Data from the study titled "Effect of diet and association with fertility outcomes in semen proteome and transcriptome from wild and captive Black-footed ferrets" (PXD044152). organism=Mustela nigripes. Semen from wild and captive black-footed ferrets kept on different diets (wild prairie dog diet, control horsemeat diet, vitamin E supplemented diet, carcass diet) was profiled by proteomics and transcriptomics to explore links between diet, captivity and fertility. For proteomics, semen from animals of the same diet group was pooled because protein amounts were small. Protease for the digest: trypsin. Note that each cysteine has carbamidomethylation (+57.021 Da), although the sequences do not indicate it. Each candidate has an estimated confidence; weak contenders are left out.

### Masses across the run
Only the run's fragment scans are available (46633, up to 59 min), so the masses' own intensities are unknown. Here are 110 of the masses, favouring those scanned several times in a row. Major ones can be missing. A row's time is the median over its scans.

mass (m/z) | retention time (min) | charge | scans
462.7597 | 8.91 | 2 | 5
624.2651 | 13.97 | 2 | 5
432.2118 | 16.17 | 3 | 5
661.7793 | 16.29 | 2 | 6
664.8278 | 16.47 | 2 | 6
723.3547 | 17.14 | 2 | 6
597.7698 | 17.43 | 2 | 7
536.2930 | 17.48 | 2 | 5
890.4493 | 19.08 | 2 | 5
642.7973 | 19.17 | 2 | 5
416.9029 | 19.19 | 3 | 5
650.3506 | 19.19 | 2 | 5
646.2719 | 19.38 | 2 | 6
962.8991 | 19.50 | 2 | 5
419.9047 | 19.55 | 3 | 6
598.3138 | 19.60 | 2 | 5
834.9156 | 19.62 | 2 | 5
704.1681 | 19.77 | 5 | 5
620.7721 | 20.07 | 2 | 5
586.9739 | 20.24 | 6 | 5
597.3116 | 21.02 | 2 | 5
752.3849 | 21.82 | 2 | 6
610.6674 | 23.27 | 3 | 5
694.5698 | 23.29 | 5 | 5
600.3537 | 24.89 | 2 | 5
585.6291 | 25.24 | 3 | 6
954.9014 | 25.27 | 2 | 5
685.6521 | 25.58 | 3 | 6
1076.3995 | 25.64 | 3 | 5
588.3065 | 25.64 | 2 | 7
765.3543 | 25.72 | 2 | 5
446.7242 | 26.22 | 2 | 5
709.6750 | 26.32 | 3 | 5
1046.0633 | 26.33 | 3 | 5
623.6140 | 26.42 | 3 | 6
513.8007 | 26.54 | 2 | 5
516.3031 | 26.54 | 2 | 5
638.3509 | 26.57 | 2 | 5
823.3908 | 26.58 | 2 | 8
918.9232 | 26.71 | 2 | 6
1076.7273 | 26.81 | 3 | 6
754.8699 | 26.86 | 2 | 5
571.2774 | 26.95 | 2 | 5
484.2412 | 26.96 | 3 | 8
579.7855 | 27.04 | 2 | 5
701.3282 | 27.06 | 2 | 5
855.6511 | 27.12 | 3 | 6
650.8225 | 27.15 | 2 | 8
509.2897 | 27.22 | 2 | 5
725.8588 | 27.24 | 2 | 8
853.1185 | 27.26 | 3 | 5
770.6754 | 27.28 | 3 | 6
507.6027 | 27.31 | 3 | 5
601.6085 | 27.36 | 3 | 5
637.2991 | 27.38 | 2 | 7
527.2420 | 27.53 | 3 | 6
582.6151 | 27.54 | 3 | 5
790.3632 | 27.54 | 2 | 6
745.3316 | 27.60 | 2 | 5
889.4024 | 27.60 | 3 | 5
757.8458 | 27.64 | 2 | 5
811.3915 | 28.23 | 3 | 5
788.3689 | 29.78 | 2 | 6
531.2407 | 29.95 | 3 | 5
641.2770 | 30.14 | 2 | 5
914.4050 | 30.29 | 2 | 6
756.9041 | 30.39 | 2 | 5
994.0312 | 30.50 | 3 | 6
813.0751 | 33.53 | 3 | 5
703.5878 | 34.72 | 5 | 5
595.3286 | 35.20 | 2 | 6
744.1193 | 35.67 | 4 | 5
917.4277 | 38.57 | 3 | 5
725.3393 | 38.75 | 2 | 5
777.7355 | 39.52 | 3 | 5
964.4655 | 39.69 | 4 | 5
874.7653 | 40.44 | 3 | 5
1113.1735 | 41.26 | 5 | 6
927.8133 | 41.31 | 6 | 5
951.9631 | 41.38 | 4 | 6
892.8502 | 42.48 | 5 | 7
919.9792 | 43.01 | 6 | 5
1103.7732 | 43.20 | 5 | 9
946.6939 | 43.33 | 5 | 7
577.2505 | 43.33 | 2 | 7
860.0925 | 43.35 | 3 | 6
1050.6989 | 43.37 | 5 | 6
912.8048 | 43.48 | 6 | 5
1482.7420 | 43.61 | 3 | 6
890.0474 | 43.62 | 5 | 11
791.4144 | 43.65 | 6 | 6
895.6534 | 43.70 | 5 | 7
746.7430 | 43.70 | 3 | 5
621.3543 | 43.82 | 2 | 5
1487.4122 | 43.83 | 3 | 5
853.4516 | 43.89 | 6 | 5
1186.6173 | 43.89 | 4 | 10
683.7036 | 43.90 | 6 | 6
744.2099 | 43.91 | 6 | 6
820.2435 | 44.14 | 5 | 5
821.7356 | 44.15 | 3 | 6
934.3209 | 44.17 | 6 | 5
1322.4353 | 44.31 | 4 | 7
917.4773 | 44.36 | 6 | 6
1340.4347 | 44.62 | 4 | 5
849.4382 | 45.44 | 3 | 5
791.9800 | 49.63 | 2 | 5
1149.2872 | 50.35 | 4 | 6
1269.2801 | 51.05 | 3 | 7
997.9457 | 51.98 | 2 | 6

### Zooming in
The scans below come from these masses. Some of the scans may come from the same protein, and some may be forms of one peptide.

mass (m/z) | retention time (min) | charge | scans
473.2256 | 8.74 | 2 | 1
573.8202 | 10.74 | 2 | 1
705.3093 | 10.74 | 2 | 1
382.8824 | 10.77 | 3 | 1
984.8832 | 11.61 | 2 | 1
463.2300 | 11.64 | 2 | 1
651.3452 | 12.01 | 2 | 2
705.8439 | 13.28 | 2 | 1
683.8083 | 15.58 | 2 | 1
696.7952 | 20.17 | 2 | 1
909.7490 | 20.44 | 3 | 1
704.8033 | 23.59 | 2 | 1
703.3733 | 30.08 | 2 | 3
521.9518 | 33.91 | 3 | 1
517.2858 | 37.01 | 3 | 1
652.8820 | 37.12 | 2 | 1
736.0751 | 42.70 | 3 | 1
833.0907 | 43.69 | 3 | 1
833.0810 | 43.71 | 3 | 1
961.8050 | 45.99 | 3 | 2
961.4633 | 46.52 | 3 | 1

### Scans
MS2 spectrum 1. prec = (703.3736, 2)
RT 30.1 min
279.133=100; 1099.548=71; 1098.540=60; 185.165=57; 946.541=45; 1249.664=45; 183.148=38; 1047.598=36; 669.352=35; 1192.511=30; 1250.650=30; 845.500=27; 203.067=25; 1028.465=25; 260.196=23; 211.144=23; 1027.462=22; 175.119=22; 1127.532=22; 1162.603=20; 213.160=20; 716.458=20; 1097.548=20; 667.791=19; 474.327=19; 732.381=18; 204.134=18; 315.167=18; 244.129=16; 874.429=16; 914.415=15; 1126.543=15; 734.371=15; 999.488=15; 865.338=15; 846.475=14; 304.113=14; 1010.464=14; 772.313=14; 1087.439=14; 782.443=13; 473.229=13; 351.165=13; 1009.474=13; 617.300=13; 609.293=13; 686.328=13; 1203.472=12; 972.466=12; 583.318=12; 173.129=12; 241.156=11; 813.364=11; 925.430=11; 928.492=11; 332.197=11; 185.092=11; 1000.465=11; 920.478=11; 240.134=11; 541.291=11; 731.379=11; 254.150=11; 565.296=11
Peaks accounted for:
m/z 260.196: y2 +IK
m/z 474.327: y4 +TI
m/z 716.458: y6 +EL
m/z 845.500: y7 +E
m/z 946.541: y8 +T
m/z 1047.598: y9 +T
m/z 1162.603: y10 +D
m/z 1249.664: y11 +S
m/z 244.129: b3 +GVS
m/z 914.415: b9-H2O
Proposed peptide: GVSDTTEELTIIK
Confidence: near certain, 99%
Alternatives: none close

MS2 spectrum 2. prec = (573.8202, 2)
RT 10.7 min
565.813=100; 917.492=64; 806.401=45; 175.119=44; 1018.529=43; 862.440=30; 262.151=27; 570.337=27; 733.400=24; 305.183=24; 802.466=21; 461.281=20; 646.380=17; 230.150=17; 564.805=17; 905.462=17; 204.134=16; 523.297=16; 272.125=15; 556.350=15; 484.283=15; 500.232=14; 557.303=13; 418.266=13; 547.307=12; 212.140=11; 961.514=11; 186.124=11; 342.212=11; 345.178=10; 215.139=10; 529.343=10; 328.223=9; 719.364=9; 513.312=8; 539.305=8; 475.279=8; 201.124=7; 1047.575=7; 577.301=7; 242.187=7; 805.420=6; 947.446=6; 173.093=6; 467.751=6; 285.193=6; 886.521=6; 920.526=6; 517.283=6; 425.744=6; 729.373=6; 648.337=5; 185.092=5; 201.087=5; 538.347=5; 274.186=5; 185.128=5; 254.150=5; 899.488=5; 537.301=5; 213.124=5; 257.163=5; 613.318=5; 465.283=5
Peaks accounted for:
m/z 175.119: y1 +R
m/z 274.186: y2 +V
m/z 513.312: y5 +PAA
m/z 257.163: y5++
m/z 570.337: y6 +G
m/z 733.400: y7 +Y
m/z 862.440: y8 +E
m/z 961.514: y9 +V
m/z 1018.529: y10 +G
m/z 186.124: b2 +KG
m/z 285.193: b3 +V
m/z 577.301: b5 +EY
m/z 564.805: prec-H2O++
Proposed peptide: KGVEYGPAAVR
Confidence: very likely, 90%
Alternatives: none close
Another precursor seems to contribute: TKDGVVEITGK, 2+, precursor 573.82. Ions: y2 204.134, b2 230.150, y3 305.183, b3 345.178, y4 418.266, y5 547.307, y6 646.380, y8 802.466, y9 917.492

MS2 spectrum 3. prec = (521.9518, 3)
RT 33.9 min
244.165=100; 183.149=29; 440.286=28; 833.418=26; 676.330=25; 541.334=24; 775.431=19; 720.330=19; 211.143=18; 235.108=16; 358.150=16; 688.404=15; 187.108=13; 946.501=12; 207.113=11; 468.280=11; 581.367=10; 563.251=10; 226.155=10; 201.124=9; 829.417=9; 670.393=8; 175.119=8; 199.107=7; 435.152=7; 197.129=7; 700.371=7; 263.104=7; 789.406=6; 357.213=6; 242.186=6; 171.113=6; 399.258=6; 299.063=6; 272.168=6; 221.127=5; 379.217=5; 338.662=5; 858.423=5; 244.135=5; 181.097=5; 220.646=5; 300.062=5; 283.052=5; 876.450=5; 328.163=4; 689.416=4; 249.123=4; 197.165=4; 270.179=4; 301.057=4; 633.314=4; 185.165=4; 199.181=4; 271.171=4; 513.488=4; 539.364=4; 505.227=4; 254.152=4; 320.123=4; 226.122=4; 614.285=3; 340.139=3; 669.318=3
Peaks accounted for:
m/z 244.165: y2 +PK
m/z 440.286: y4 +PV
m/z 220.646: y4++
m/z 541.334: y5 +T
m/z 271.171: y5++
m/z 688.404: y6 +F
m/z 775.431: y7 +S
m/z 242.186: b2 +LK
m/z 357.213: b3 +D
m/z 676.330: b6 +FGD
m/z 338.662: b6++
m/z 789.406: b7 +L
m/z 876.450: b8 +S
m/z 226.155: y2-H2O
m/z 670.393: y6-H2O
m/z 379.217: y7-H2O++
m/z 244.135: b4-NH3++
m/z 858.423: b8-H2O
m/z 700.371: b13-H2O++
m/z 171.113: int(TP-CO)
m/z 181.097: int(TP-H2O)
m/z 197.129: int(PV)
m/z 199.107: int(TP)
m/z 201.124: int(LS)
m/z 207.113: int(SF-CO)
m/z 221.127: int(FT-CO)
m/z 235.108: int(SF)
m/z 249.123: int(FT)
m/z 263.104: int(DF)
m/z 320.123: int(DFG)
m/z 435.152: int(DFGD)
Proposed peptide: LKDFGDLSFTPVPK
Confidence: near certain, 99%
Alternatives: none close

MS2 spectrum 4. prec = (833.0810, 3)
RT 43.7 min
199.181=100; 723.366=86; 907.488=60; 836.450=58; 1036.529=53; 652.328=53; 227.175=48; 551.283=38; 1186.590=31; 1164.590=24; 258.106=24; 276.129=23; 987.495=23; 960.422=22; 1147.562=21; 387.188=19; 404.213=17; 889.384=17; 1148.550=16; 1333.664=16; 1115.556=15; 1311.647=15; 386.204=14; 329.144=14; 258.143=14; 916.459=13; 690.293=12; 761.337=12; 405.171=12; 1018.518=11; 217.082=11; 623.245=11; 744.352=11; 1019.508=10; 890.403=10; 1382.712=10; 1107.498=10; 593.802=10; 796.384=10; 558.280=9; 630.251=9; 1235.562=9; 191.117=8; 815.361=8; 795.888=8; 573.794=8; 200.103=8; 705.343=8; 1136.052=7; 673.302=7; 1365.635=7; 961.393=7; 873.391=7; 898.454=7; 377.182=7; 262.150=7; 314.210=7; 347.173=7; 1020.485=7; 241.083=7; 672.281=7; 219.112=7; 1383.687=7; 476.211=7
Peaks accounted for:
m/z 404.213: y3 +QEK
m/z 551.283: y4 +F
m/z 652.328: y5 +T
m/z 723.366: y6 +A
m/z 836.450: y7 +L
m/z 907.488: y8 +A
m/z 1036.529: y9 +E
m/z 1164.590: y10 +Q
m/z 1311.647: y11 +F
m/z 1382.712: y12 +A
m/z 1136.052: y20++
m/z 227.175: b2 +LL
m/z 314.210: b3 +S
m/z 916.459: b8
m/z 987.495: b9 +A
m/z 1115.556: b10 +Q
m/z 558.280: b10++
m/z 1186.590: b11 +A
m/z 593.802: b11++
m/z 1333.664: b12 +F
m/z 795.888: b14++ +QE
m/z 258.143: y2-H2O
m/z 386.204: y3-H2O
m/z 387.188: y3-NH3
m/z 1018.518: y9-H2O
m/z 1019.508: y9-NH3
m/z 1147.562: y10-NH3
m/z 573.794: y10-H2O++
m/z 898.454: b8-H2O
m/z 199.181: a2
m/z 191.117: int(AF-CO)
m/z 200.103: int(AQ)
m/z 217.082: int(SE)
m/z 219.112: int(AF)
m/z 258.106: int(QE)
m/z 329.144: int(EAQ)
m/z 347.173: int(QAF)
m/z 377.182: int(TFQ)
m/z 476.211: int(AFQE)
m/z 796.384: b14++ isotope
Proposed peptide: LLSETDKEAQAFQEALATFQEK
Confidence: very likely, 90%
Alternatives: none close

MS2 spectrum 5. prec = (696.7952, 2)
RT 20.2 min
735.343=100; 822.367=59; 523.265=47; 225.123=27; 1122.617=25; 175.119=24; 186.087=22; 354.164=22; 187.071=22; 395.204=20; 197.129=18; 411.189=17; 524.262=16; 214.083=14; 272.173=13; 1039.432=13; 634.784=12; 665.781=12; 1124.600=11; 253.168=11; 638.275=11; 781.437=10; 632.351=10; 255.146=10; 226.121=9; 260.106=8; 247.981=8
Peaks accounted for:
m/z 175.119: y1 +R
m/z 395.204: y3 +GY
m/z 523.265: y5 +GA
m/z 735.343: y7 +PD
m/z 822.367: y8 +S
m/z 1039.432: y10 +GC
m/z 225.123: b2 +[Gln->pyro-Glu]-QL
m/z 354.164: b3 +E
m/z 411.189: b4 +G
m/z 197.129: a2
m/z 186.087: int(GAG)
m/z 187.071: int(EG)
Proposed peptide: [Gln->pyro-Glu]-QLEGCSPDGAGYR
Confidence: near certain, 99%
Alternatives: none close

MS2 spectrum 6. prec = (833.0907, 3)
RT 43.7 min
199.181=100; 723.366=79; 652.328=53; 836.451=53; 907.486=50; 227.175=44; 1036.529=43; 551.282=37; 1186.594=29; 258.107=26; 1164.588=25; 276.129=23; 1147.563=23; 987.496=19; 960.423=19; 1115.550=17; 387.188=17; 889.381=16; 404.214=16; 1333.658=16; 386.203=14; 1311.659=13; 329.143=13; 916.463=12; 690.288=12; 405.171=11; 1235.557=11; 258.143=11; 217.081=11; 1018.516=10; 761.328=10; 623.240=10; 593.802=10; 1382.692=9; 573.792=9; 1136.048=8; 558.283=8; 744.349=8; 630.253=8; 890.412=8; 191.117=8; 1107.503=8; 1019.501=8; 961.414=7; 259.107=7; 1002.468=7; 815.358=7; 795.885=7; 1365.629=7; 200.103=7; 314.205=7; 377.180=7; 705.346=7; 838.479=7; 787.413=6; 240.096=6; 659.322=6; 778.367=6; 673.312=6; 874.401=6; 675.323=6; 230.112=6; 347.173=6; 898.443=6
The same precursor as scan 4 and at about the same time. Recurring here: scan 4's y6, y7, y8, y9, y10, y11, y12 and y20++.
Peaks accounted for:
m/z 404.214: y3 +QEK
m/z 551.282: y4 +F
m/z 652.328: y5 +T
m/z 723.366: y6 +A
m/z 836.451: y7 +L
m/z 907.486: y8 +A
m/z 1036.529: y9 +E
m/z 1164.588: y10 +Q
m/z 1311.659: y11 +F
m/z 1382.692: y12 +A
m/z 1136.048: y20++
m/z 227.175: b2 +LL
m/z 314.205: b3 +S
m/z 659.322: b6 +ETD
m/z 787.413: b7 +K
m/z 916.463: b8 +E
m/z 987.496: b9 +A
m/z 1115.550: b10 +Q
m/z 558.283: b10++
m/z 1186.594: b11 +A
m/z 593.802: b11++
m/z 1333.658: b12 +F
m/z 795.885: b14++ +QE
m/z 258.143: y2-H2O
m/z 386.203: y3-H2O
m/z 387.188: y3-NH3
m/z 1018.516: y9-H2O
m/z 1019.501: y9-NH3
m/z 1147.563: y10-NH3
m/z 573.792: y10-H2O++
m/z 898.443: b8-H2O
m/z 199.181: a2
m/z 200.103: int(AQ)
m/z 217.081: int(SE)
m/z 230.112: int(QE-CO)
m/z 240.096: int(QE-H2O)
m/z 258.107: int(QE)
m/z 329.143: int(EAQ)
m/z 347.173: int(QAF)
m/z 377.180: int(TFQ)
Proposed peptide: LLSETDKEAQAFQEALATFQEK
Confidence: near certain, 99%
Alternatives: none close

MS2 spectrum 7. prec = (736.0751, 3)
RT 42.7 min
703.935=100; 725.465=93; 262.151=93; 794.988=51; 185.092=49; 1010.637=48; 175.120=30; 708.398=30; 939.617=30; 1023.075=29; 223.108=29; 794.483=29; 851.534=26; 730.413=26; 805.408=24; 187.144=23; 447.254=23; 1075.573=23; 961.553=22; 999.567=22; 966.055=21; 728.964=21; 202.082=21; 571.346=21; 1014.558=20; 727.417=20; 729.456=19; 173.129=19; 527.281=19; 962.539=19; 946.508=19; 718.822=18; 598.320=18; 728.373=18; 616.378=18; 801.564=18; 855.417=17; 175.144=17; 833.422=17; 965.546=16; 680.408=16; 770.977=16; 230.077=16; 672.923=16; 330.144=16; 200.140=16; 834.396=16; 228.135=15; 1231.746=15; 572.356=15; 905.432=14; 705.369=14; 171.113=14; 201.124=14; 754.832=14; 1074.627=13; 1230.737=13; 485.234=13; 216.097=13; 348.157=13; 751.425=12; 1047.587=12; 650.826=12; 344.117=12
Peaks accounted for:
m/z 175.120: y1 +R
m/z 725.465: y6
m/z 1010.637: y9 +ATL
m/z 185.092: b2 +SP
m/z 527.281: b6
m/z 598.320: b7 +A
m/z 855.417: b9 +EQ
Proposed peptide: SPSAALAEQNQVATLPVQLLR
Confidence: very likely, 90%
Alternatives: none close

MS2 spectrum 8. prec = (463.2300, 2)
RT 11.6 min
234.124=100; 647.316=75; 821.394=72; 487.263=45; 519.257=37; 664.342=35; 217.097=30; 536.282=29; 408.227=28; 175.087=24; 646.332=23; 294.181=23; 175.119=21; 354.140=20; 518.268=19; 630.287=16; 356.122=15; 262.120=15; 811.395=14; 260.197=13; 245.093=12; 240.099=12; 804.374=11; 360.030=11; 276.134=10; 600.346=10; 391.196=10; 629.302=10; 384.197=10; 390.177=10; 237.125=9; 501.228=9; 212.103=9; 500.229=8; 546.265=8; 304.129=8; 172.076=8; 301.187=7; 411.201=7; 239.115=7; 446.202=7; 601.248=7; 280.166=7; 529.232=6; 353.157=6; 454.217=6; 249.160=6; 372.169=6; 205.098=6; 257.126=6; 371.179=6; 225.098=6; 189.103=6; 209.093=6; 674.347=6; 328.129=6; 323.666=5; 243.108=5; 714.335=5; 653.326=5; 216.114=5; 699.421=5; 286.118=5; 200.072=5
Peaks accounted for:
m/z 294.181: y2 +FK
m/z 408.227: y3 +N
m/z 536.282: y4 +Q
m/z 664.342: y5 +Q
m/z 262.120: b2 +NF
m/z 390.177: b3 +Q
m/z 391.196: y3-NH3
m/z 519.257: y4-NH3
m/z 647.316: y5-NH3
m/z 245.093: b2-NH3
m/z 372.169: b3-H2O
m/z 500.229: b4-H2O
m/z 234.124: a2
m/z 243.108: int(QN)
m/z 257.126: int(QQ)
m/z 276.134: int(FQ)
Proposed peptide: NFQQNFK
Confidence: near certain, 99%
Alternatives: none close

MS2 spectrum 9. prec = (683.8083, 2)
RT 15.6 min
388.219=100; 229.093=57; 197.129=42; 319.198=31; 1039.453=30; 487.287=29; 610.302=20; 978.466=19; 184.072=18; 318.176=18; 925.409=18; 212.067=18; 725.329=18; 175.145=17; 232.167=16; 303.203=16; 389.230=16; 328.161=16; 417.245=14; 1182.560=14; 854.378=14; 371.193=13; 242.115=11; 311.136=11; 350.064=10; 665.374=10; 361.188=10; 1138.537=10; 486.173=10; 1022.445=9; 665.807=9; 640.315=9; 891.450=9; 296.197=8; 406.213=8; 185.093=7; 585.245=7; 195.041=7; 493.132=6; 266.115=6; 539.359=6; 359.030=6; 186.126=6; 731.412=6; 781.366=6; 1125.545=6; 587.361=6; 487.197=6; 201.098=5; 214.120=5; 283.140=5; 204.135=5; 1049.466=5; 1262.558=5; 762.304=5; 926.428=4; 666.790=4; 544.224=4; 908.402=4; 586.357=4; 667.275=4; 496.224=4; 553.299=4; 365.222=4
Peaks accounted for:
m/z 406.213: y3 +QMK
m/z 610.302: y5 +GF
m/z 725.329: y6 +D
m/z 854.378: y7 +E
m/z 925.409: y8 +A
m/z 1039.453: y9 +N
m/z 229.093: b2 +NN
m/z 328.161: b3 +V
m/z 212.067: b2-NH3
m/z 311.136: b3-NH3
m/z 201.098: a2
Proposed peptide: NNVNAEDGFQMK
Confidence: near certain, 99%
Alternatives: none close

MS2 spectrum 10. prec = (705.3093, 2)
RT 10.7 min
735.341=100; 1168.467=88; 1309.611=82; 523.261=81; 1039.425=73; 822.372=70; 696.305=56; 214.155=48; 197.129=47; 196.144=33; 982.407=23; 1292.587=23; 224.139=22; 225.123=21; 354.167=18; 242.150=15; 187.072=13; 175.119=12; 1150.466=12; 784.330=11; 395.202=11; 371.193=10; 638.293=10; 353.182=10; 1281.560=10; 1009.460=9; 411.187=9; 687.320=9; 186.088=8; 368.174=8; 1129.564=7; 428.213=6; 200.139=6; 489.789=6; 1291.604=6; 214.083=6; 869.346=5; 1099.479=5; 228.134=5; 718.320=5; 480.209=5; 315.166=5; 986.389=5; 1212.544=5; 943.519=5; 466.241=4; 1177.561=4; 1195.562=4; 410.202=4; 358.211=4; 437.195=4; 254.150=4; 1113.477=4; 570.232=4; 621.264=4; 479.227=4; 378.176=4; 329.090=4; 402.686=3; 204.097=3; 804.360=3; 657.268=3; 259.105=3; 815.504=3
Compared with scan 5, this peptide measures about 17.03 Da heavier. The peaks in common include that scan's y1, y3, y5, y7, y8 and y10. Moved by the same mass: that scan's b2 to 242.150, b3 to 371.193, b4 to 428.213.
Peaks accounted for:
m/z 175.119: y1 +R
m/z 395.202: y3 +GY
m/z 466.241: y4 +A
m/z 523.261: y5 +G
m/z 638.293: y6 +D
m/z 735.341: y7 +P
m/z 368.174: y7++
m/z 822.372: y8 +S
m/z 982.407: y9 +C
m/z 1039.425: y10 +G
m/z 1168.467: y11 +E
m/z 1281.560: y12 +L
m/z 242.150: b2 +QL
m/z 371.193: b3 +E
m/z 428.213: b4 +G
m/z 378.176: y3-NH3
m/z 621.264: y6-NH3
m/z 718.320: y7-NH3
m/z 804.360: y8-H2O
m/z 402.686: y8-H2O++
m/z 1150.466: y11-H2O
m/z 224.139: b2-H2O
m/z 225.123: b2-NH3
m/z 353.182: b3-H2O
m/z 354.167: b3-NH3
m/z 410.202: b4-H2O
m/z 411.187: b4-NH3
m/z 570.232: b5-H2O
m/z 657.268: b6-H2O
m/z 869.346: b8-H2O
m/z 214.155: a2
m/z 696.305: prec-H2O++
m/z 186.088: int(GAG)
m/z 187.072: int(EG)
Proposed peptide: QLEGCSPDGAGYR
Confidence: near certain, 99%
Alternatives: none close

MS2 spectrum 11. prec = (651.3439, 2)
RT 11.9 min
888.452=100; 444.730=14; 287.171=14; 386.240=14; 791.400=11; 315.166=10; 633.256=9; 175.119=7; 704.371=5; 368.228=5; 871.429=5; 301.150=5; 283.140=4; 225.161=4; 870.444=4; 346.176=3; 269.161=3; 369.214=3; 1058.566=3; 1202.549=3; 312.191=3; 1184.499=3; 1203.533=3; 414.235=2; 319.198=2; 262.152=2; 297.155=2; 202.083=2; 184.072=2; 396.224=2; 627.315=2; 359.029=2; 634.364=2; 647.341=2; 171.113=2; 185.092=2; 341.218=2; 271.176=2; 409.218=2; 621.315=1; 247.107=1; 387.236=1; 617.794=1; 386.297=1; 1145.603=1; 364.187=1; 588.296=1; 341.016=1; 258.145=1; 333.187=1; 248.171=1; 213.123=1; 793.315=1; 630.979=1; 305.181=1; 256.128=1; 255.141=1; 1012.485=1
Peaks accounted for:
m/z 175.119: y1 +R
m/z 262.152: y2 +S
m/z 333.187: y3 +A
m/z 647.341: y6 +SQV
m/z 704.371: y7 +G
m/z 791.400: y8 +S
m/z 888.452: y9 +P
m/z 444.730: y9++
m/z 1058.566: y11 +GL
m/z 1145.603: y12 +S
m/z 301.150: b4
m/z 414.235: b5 +L
m/z 870.444: b10
m/z 871.429: y9-NH3
m/z 283.140: b4-H2O
m/z 396.224: b5-H2O
m/z 386.240: a5
m/z 171.113: int(GL)
m/z 184.072: int(GSG-H2O)
m/z 185.092: int(PS)
m/z 202.083: int(GSG)
m/z 258.145: int(SGL)
m/z 297.155: int(SQV-H2O)
m/z 315.166: int(SQV)
Proposed peptide: VGSGLPSGSQVASR
Confidence: near certain, 99%
Alternatives: none close

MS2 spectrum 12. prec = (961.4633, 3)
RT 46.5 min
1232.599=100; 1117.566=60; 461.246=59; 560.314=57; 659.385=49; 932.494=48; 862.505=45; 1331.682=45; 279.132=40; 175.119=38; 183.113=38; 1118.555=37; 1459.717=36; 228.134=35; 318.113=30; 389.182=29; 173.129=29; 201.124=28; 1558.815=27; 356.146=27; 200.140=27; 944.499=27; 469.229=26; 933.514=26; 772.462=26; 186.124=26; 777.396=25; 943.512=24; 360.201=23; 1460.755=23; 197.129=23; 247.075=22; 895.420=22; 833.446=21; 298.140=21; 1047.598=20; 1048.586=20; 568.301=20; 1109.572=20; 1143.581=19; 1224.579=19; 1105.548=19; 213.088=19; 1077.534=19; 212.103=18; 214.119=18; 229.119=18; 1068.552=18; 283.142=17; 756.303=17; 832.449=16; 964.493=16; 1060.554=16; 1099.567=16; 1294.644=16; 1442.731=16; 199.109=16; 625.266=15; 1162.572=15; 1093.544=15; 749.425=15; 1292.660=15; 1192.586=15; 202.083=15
Peaks accounted for:
m/z 175.119: y1 +R
m/z 360.201: y3 +GQ
m/z 461.246: y4 +T
m/z 560.314: y5 +V
m/z 659.385: y6 +V
m/z 772.462: y7 +L
m/z 932.494: y8 +C
m/z 1060.554: y9 +Q
m/z 1117.566: y10 +G
m/z 1232.599: y11 +D
m/z 1331.682: y12 +V
m/z 1459.717: y13 +Q
m/z 1558.815: y14 +V
m/z 247.075: b2 +MD
m/z 318.113: b3 +A
m/z 756.303: b7
m/z 1099.567: y10-H2O
m/z 1442.731: y13-NH3
m/z 1192.586: y22-NH3++
m/z 173.129: int(VT-CO)
m/z 183.113: int(VT-H2O)
m/z 200.140: int(VQ-CO)
m/z 201.124: int(VT)
m/z 228.134: int(VQ)
m/z 298.140: int(APE)
m/z 356.146: int(PEE)
m/z 469.229: int(PEEL)
m/z 568.301: int(PEELV)
Proposed peptide: MDAYGFAPEELVVQVDGQCLVVTGQR with an M+1 precursor
Confidence: near certain, 98%
Alternatives: none close

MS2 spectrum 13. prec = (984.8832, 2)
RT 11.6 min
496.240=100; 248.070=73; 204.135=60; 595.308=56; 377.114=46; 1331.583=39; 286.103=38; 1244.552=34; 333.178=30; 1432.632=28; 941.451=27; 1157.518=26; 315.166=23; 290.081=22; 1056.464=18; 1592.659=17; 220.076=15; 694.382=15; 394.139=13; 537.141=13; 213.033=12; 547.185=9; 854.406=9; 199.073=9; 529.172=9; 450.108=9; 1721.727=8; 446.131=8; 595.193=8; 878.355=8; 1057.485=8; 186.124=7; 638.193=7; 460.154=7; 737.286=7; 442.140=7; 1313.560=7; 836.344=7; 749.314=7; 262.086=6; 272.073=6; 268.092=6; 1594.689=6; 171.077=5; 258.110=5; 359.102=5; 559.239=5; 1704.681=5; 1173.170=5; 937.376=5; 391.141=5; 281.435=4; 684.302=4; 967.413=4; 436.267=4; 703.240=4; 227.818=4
Peaks accounted for:
m/z 204.135: y2 +GK
m/z 333.178: y3 +E
m/z 496.240: y4 +Y
m/z 595.308: y5 +V
m/z 694.382: y6 +V
m/z 854.406: y7 +C
m/z 941.451: y8 +S
m/z 1056.464: y9 +D
m/z 1157.518: y10 +T
m/z 1244.552: y11 +S
m/z 1331.583: y12 +S
m/z 1432.632: y13 +T
m/z 1592.659: y14 +C
m/z 248.070: b2 +SC
m/z 377.114: b3 +E
m/z 537.141: b4 +C
m/z 638.193: b5 +T
m/z 186.124: y2-H2O
m/z 315.166: y3-H2O
m/z 1313.560: y12-H2O
m/z 1704.681: y15-NH3
m/z 359.102: b3-H2O
m/z 220.076: a2
m/z 262.086: int(CT)
m/z 272.073: int(CE-H2O)
m/z 290.081: int(CE)
Proposed peptide: SCECTSSTDSCVVYEGK
Confidence: near certain, 99%
Alternatives: none close

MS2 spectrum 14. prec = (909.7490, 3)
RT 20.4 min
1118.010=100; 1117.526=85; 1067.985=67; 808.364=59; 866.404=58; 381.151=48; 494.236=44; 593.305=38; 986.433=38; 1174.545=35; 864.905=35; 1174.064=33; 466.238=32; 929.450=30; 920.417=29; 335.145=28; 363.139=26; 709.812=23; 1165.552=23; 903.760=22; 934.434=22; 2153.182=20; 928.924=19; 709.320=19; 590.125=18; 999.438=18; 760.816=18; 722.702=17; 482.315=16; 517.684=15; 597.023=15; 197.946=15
Peaks accounted for:
m/z 934.434: y7
m/z 709.320: y12++
m/z 808.364: y14++ +PT
m/z 864.905: y15++ +L
m/z 928.924: y16++ +Q
m/z 986.433: y17++ +D
m/z 1067.985: y18++ +Y
m/z 1117.526: y19++ +V
m/z 1174.064: y20++ +I
m/z 381.151: b4
m/z 494.236: b5 +I
m/z 593.305: b6 +V
m/z 999.438: b9 +YDQ
m/z 920.417: y16-NH3++
m/z 1165.552: y20-NH3++
m/z 363.139: b4-H2O
m/z 466.238: a5
m/z 903.760: prec-H2O+++
Proposed peptide: EGGHIVYDQLPTPSSPDESEREER
Confidence: very likely, 90%
Alternatives: none close

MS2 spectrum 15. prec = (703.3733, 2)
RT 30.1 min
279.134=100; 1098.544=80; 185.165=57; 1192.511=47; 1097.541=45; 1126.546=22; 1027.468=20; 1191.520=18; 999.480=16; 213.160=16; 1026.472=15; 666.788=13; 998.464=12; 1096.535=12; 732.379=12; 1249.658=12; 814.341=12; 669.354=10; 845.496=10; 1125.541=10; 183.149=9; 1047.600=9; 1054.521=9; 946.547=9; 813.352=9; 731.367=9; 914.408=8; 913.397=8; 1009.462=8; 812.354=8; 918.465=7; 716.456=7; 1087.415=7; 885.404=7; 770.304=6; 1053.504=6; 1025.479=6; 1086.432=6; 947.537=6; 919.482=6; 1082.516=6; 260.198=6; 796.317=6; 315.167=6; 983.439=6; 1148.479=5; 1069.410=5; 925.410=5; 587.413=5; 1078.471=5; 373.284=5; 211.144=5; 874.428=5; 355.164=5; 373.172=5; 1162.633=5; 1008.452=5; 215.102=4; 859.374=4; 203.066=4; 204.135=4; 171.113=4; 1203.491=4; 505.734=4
Same precursor as scan 1 and at about the same time. The peaks in common include scan 1's y2, y6, y7, y8, y9 and y11.
Peaks accounted for:
m/z 260.198: y2 +IK
m/z 373.284: y3 +I
m/z 587.413: y5 +LT
m/z 716.456: y6 +E
m/z 845.496: y7 +E
m/z 946.547: y8 +T
m/z 1047.600: y9 +T
m/z 1162.633: y10 +D
m/z 1249.658: y11 +S
m/z 914.408: b9-H2O
Proposed peptide: GVSDTTEELTIIK
Confidence: very likely, 90%
Alternatives: none close

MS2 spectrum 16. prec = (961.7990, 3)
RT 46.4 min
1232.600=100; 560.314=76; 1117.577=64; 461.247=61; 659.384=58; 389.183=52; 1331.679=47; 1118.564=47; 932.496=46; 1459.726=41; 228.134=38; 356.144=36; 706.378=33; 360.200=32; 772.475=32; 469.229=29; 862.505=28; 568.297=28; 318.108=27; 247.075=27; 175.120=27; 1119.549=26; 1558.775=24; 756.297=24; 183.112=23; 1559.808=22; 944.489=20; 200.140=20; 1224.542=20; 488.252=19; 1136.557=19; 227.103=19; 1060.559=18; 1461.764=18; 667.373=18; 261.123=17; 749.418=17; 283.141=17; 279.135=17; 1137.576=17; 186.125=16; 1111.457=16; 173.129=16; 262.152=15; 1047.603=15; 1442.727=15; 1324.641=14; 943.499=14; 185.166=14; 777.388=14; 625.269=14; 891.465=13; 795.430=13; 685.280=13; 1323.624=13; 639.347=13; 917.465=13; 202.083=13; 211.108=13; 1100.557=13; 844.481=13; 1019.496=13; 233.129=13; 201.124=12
Peaks accounted for:
m/z 175.120: y1 +R
m/z 360.200: y3 +GQ
m/z 461.247: y4 +T
m/z 560.314: y5 +V
m/z 659.384: y6 +V
m/z 772.475: y7 +L
m/z 932.496: y8 +C
m/z 1060.559: y9 +Q
m/z 1117.577: y10 +G
m/z 1232.600: y11 +D
m/z 1331.679: y12 +V
m/z 1459.726: y13 +Q
m/z 1558.775: y14 +V
m/z 247.075: b2 +MD
m/z 318.108: b3 +A
m/z 756.297: b7
m/z 1111.457: b10 +PEE
m/z 1224.542: b11 +L
m/z 1100.557: y10-NH3
m/z 1442.727: y13-NH3
m/z 173.129: int(VT-CO)
m/z 183.112: int(VT-H2O)
m/z 200.140: int(VQ-CO)
m/z 201.124: int(VT)
m/z 227.103: int(PE)
m/z 228.134: int(VQ)
m/z 356.144: int(PEE)
m/z 469.229: int(PEEL)
m/z 568.297: int(PEELV)
Proposed peptide: MDAYGFAPEELVVQVDGQCLVVTGQR with an M+2 precursor
Confidence: near certain, 98%
Alternatives: none close

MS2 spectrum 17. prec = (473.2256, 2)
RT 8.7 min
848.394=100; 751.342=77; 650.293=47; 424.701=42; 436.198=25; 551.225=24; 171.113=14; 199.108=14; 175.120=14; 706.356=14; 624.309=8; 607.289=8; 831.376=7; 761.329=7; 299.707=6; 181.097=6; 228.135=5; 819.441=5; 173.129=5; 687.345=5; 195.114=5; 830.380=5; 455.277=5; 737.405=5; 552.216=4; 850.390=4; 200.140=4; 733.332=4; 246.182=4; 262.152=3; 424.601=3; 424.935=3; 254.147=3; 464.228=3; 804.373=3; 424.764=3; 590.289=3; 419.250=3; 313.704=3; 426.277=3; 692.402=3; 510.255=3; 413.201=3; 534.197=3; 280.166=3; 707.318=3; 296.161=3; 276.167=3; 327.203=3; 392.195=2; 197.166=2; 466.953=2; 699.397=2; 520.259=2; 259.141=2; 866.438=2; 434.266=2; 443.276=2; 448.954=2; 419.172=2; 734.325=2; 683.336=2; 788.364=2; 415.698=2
Peaks accounted for:
m/z 175.120: y1 +R
m/z 262.152: y2 +S
m/z 464.228: y4 +AM
m/z 848.394: y8
m/z 424.701: y8++
m/z 199.108: b2 +PT
m/z 830.380: y8-H2O
m/z 831.376: y8-NH3
m/z 415.698: y8-H2O++
m/z 181.097: b2-H2O
m/z 171.113: a2
Proposed peptide: PTEGPAMSR
Confidence: long shot, 35%
Alternatives: none of these, likely, 65%

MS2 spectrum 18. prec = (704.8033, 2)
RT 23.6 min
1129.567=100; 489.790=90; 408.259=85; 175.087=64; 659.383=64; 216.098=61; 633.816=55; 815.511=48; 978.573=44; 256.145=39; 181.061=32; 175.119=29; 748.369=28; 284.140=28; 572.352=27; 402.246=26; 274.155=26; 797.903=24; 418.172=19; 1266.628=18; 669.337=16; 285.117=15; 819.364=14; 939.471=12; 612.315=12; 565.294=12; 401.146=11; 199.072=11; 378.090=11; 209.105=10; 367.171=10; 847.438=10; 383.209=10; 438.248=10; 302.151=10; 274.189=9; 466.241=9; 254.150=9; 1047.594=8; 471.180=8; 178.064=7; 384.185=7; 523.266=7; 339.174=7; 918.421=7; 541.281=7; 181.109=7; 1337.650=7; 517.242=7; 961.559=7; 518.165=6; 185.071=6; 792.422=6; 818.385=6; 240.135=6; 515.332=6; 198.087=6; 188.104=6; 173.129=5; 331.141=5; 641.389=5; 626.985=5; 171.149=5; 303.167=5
Peaks accounted for: none
Proposed peptide: none found

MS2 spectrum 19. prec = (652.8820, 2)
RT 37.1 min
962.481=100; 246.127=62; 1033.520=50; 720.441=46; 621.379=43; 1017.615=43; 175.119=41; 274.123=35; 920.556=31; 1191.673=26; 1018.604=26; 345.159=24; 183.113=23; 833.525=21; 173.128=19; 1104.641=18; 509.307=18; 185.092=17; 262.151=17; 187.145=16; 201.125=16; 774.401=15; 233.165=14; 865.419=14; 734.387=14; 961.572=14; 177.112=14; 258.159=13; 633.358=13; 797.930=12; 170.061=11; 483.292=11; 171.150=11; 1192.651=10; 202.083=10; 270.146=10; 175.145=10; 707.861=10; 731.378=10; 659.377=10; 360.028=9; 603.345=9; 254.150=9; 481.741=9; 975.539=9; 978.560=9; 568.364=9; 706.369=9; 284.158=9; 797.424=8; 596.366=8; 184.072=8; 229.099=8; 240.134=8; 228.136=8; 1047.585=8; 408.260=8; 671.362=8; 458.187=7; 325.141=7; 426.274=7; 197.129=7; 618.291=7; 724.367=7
Peaks accounted for:
m/z 175.119: y1 +R
m/z 621.379: y5
m/z 720.441: y6 +V
m/z 833.525: y7 +I
m/z 920.556: y8 +S
m/z 1017.615: y9 +P
m/z 509.307: y9++
m/z 1104.641: y10 +S
m/z 1191.673: y11 +S
m/z 201.125: b2 +IS
m/z 183.113: b2-H2O
m/z 270.146: b3-H2O
m/z 173.128: a2
Proposed peptide: ISSPSIVYIGLR
Confidence: near certain, 99%
Alternatives: none close

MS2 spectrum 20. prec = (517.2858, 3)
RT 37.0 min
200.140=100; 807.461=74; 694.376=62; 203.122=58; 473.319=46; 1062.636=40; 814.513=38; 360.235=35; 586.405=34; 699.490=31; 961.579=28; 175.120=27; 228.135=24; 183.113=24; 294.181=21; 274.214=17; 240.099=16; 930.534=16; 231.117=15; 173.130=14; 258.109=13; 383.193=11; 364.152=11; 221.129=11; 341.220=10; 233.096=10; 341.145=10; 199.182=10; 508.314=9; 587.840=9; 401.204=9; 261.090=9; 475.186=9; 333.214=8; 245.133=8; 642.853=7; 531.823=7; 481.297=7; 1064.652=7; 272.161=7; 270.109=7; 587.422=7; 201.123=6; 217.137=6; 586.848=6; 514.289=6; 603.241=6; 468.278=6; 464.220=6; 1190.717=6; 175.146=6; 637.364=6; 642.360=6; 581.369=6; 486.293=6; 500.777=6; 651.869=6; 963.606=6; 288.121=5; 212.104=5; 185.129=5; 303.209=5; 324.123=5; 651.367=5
Peaks accounted for:
m/z 175.120: y1 +R
m/z 303.209: y2 +K
m/z 360.235: y3 +G
m/z 473.319: y4 +I
m/z 586.405: y5 +L
m/z 699.490: y6 +L
m/z 814.513: y7 +D
m/z 961.579: y8 +F
m/z 481.297: y8++
m/z 1062.636: y9 +T
m/z 531.823: y9++
m/z 231.117: b2 +VM
m/z 586.848: y10-H2O++
m/z 651.367: y11-H2O++
m/z 651.869: y11-NH3++
m/z 203.122: a2
m/z 364.152: int(TFD)
Proposed peptide: VMEQTFDLLIGKR
Confidence: near certain, 99%
Alternatives: none close
Another precursor seems to contribute: NLLGETIFK, 2+, precursor 517.80. Ions: b2 228.135, y2 294.181, b3 341.220, y4 508.314, y6 694.376, y7 807.461

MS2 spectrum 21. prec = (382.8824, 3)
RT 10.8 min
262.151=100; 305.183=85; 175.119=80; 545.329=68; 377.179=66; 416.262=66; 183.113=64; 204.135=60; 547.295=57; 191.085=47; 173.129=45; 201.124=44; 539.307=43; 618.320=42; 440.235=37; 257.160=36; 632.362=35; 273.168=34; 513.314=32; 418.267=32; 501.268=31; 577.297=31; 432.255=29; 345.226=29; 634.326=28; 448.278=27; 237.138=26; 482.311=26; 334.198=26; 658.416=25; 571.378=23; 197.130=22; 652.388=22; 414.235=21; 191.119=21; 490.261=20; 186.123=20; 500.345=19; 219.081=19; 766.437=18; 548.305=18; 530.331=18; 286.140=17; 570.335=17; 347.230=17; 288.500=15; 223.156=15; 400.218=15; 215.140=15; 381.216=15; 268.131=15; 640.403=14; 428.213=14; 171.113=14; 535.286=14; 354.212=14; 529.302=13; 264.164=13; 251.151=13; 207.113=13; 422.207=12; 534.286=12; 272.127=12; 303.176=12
The same neutral mass as scan 2, in a different charge state and at about the same time. Shared peaks include that scan's b2, b5, y1, y5, y5++ and y6.
Peaks accounted for:
m/z 175.119: y1 +R
m/z 345.226: y3 +AV
m/z 416.262: y4 +A
m/z 513.314: y5 +P
m/z 257.160: y5++
m/z 570.335: y6 +G
m/z 186.123: b2 +KG
m/z 414.235: b4 +VE
m/z 577.297: b5 +Y
m/z 634.326: b6 +G
Proposed peptide: KGVEYGPAAVR
Confidence: very likely, 90%
Alternatives: none close

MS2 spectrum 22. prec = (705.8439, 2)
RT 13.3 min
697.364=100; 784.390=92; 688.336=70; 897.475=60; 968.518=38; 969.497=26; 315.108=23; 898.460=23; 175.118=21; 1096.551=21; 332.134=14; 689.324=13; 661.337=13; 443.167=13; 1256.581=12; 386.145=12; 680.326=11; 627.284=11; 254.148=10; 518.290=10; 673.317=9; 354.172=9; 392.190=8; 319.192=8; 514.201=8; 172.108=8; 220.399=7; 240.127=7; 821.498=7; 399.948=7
Peaks accounted for:
m/z 175.118: y1 +R
m/z 697.364: y6
m/z 784.390: y7 +S
m/z 897.475: y8 +L
m/z 968.518: y9 +A
m/z 1096.551: y10 +Q
m/z 1256.581: y11 +C
m/z 315.108: b3 +GPC
m/z 443.167: b4 +Q
m/z 514.201: b5 +A
m/z 627.284: b6 +L
m/z 680.326: y6-NH3
m/z 386.145: int(PCQ)
Proposed peptide: GPCQALSPPEAQR
Confidence: near certain, 99%
Alternatives: none close

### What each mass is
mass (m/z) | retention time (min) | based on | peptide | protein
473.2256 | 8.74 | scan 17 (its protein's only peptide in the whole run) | PTEGPAMSR (only a guess) | B3GNT4, if the peptide is right (rests on one peptide)
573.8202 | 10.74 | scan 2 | KGVEYGPAAVR | ARG2
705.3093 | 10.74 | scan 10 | QLEGCSPDGAGYR | HSPB9
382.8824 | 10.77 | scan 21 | KGVEYGPAAVR | ARG2
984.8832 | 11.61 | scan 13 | SCECTSSTDSCVVYEGK | TSPAN8
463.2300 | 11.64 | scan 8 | NFQQNFK | TSPAN8
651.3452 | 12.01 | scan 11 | VGSGLPSGSQVASR | HSPB9
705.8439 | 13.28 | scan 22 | GPCQALSPPEAQR | HSPB9
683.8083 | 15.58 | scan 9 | NNVNAEDGFQMK | HSPB9
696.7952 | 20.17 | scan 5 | [Gln->pyro-Glu]-QLEGCSPDGAGYR | HSPB9
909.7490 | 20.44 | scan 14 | EGGHIVYDQLPTPSSPDESEREER | ARG2
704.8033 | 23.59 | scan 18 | no label | -
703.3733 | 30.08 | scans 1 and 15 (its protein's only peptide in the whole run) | GVSDTTEELTIIK | SLC2A12 (rests on one peptide)
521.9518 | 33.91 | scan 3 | LKDFGDLSFTPVPK | ARG2
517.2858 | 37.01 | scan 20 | VMEQTFDLLIGKR | ARG2
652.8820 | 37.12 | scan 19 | ISSPSIVYIGLR | ARG2
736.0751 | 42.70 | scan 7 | SPSAALAEQNQVATLPVQLLR | HSPB9
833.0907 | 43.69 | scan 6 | LLSETDKEAQAFQEALATFQEK | TSPAN8
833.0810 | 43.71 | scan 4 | LLSETDKEAQAFQEALATFQEK | TSPAN8
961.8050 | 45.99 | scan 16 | MDAYGFAPEELVVQVDGQCLVVTGQR with an M+2 precursor | HSPB9
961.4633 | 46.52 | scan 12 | MDAYGFAPEELVVQVDGQCLVVTGQR with an M+1 precursor | HSPB9

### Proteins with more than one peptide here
- Scans 2, 3, 14, 19, 20 and 21: 5 peptides of Arginase (ARG2, M3Y6W2, Mustela putorius). These scans cover residues 40-50, 65-78, 188-199, 230-242 and 328-351 of its 354 residues.
- Scans 4, 6, 8 and 13: 3 peptides of Tetraspanin (TSPAN8, M3Z1B8, Mustela putorius). These scans cover residues 127-148 and 164-187 of its 237 residues.
- Scans 5, 7, 9, 10, 11, 12, 16 and 22: 6 peptides of Heat shock protein beta-9 (HSPB9, A0A8U0T4G2, Mustela putorius). These scans cover residues 4-38, 46-96 and 130-142 of its 162 residues.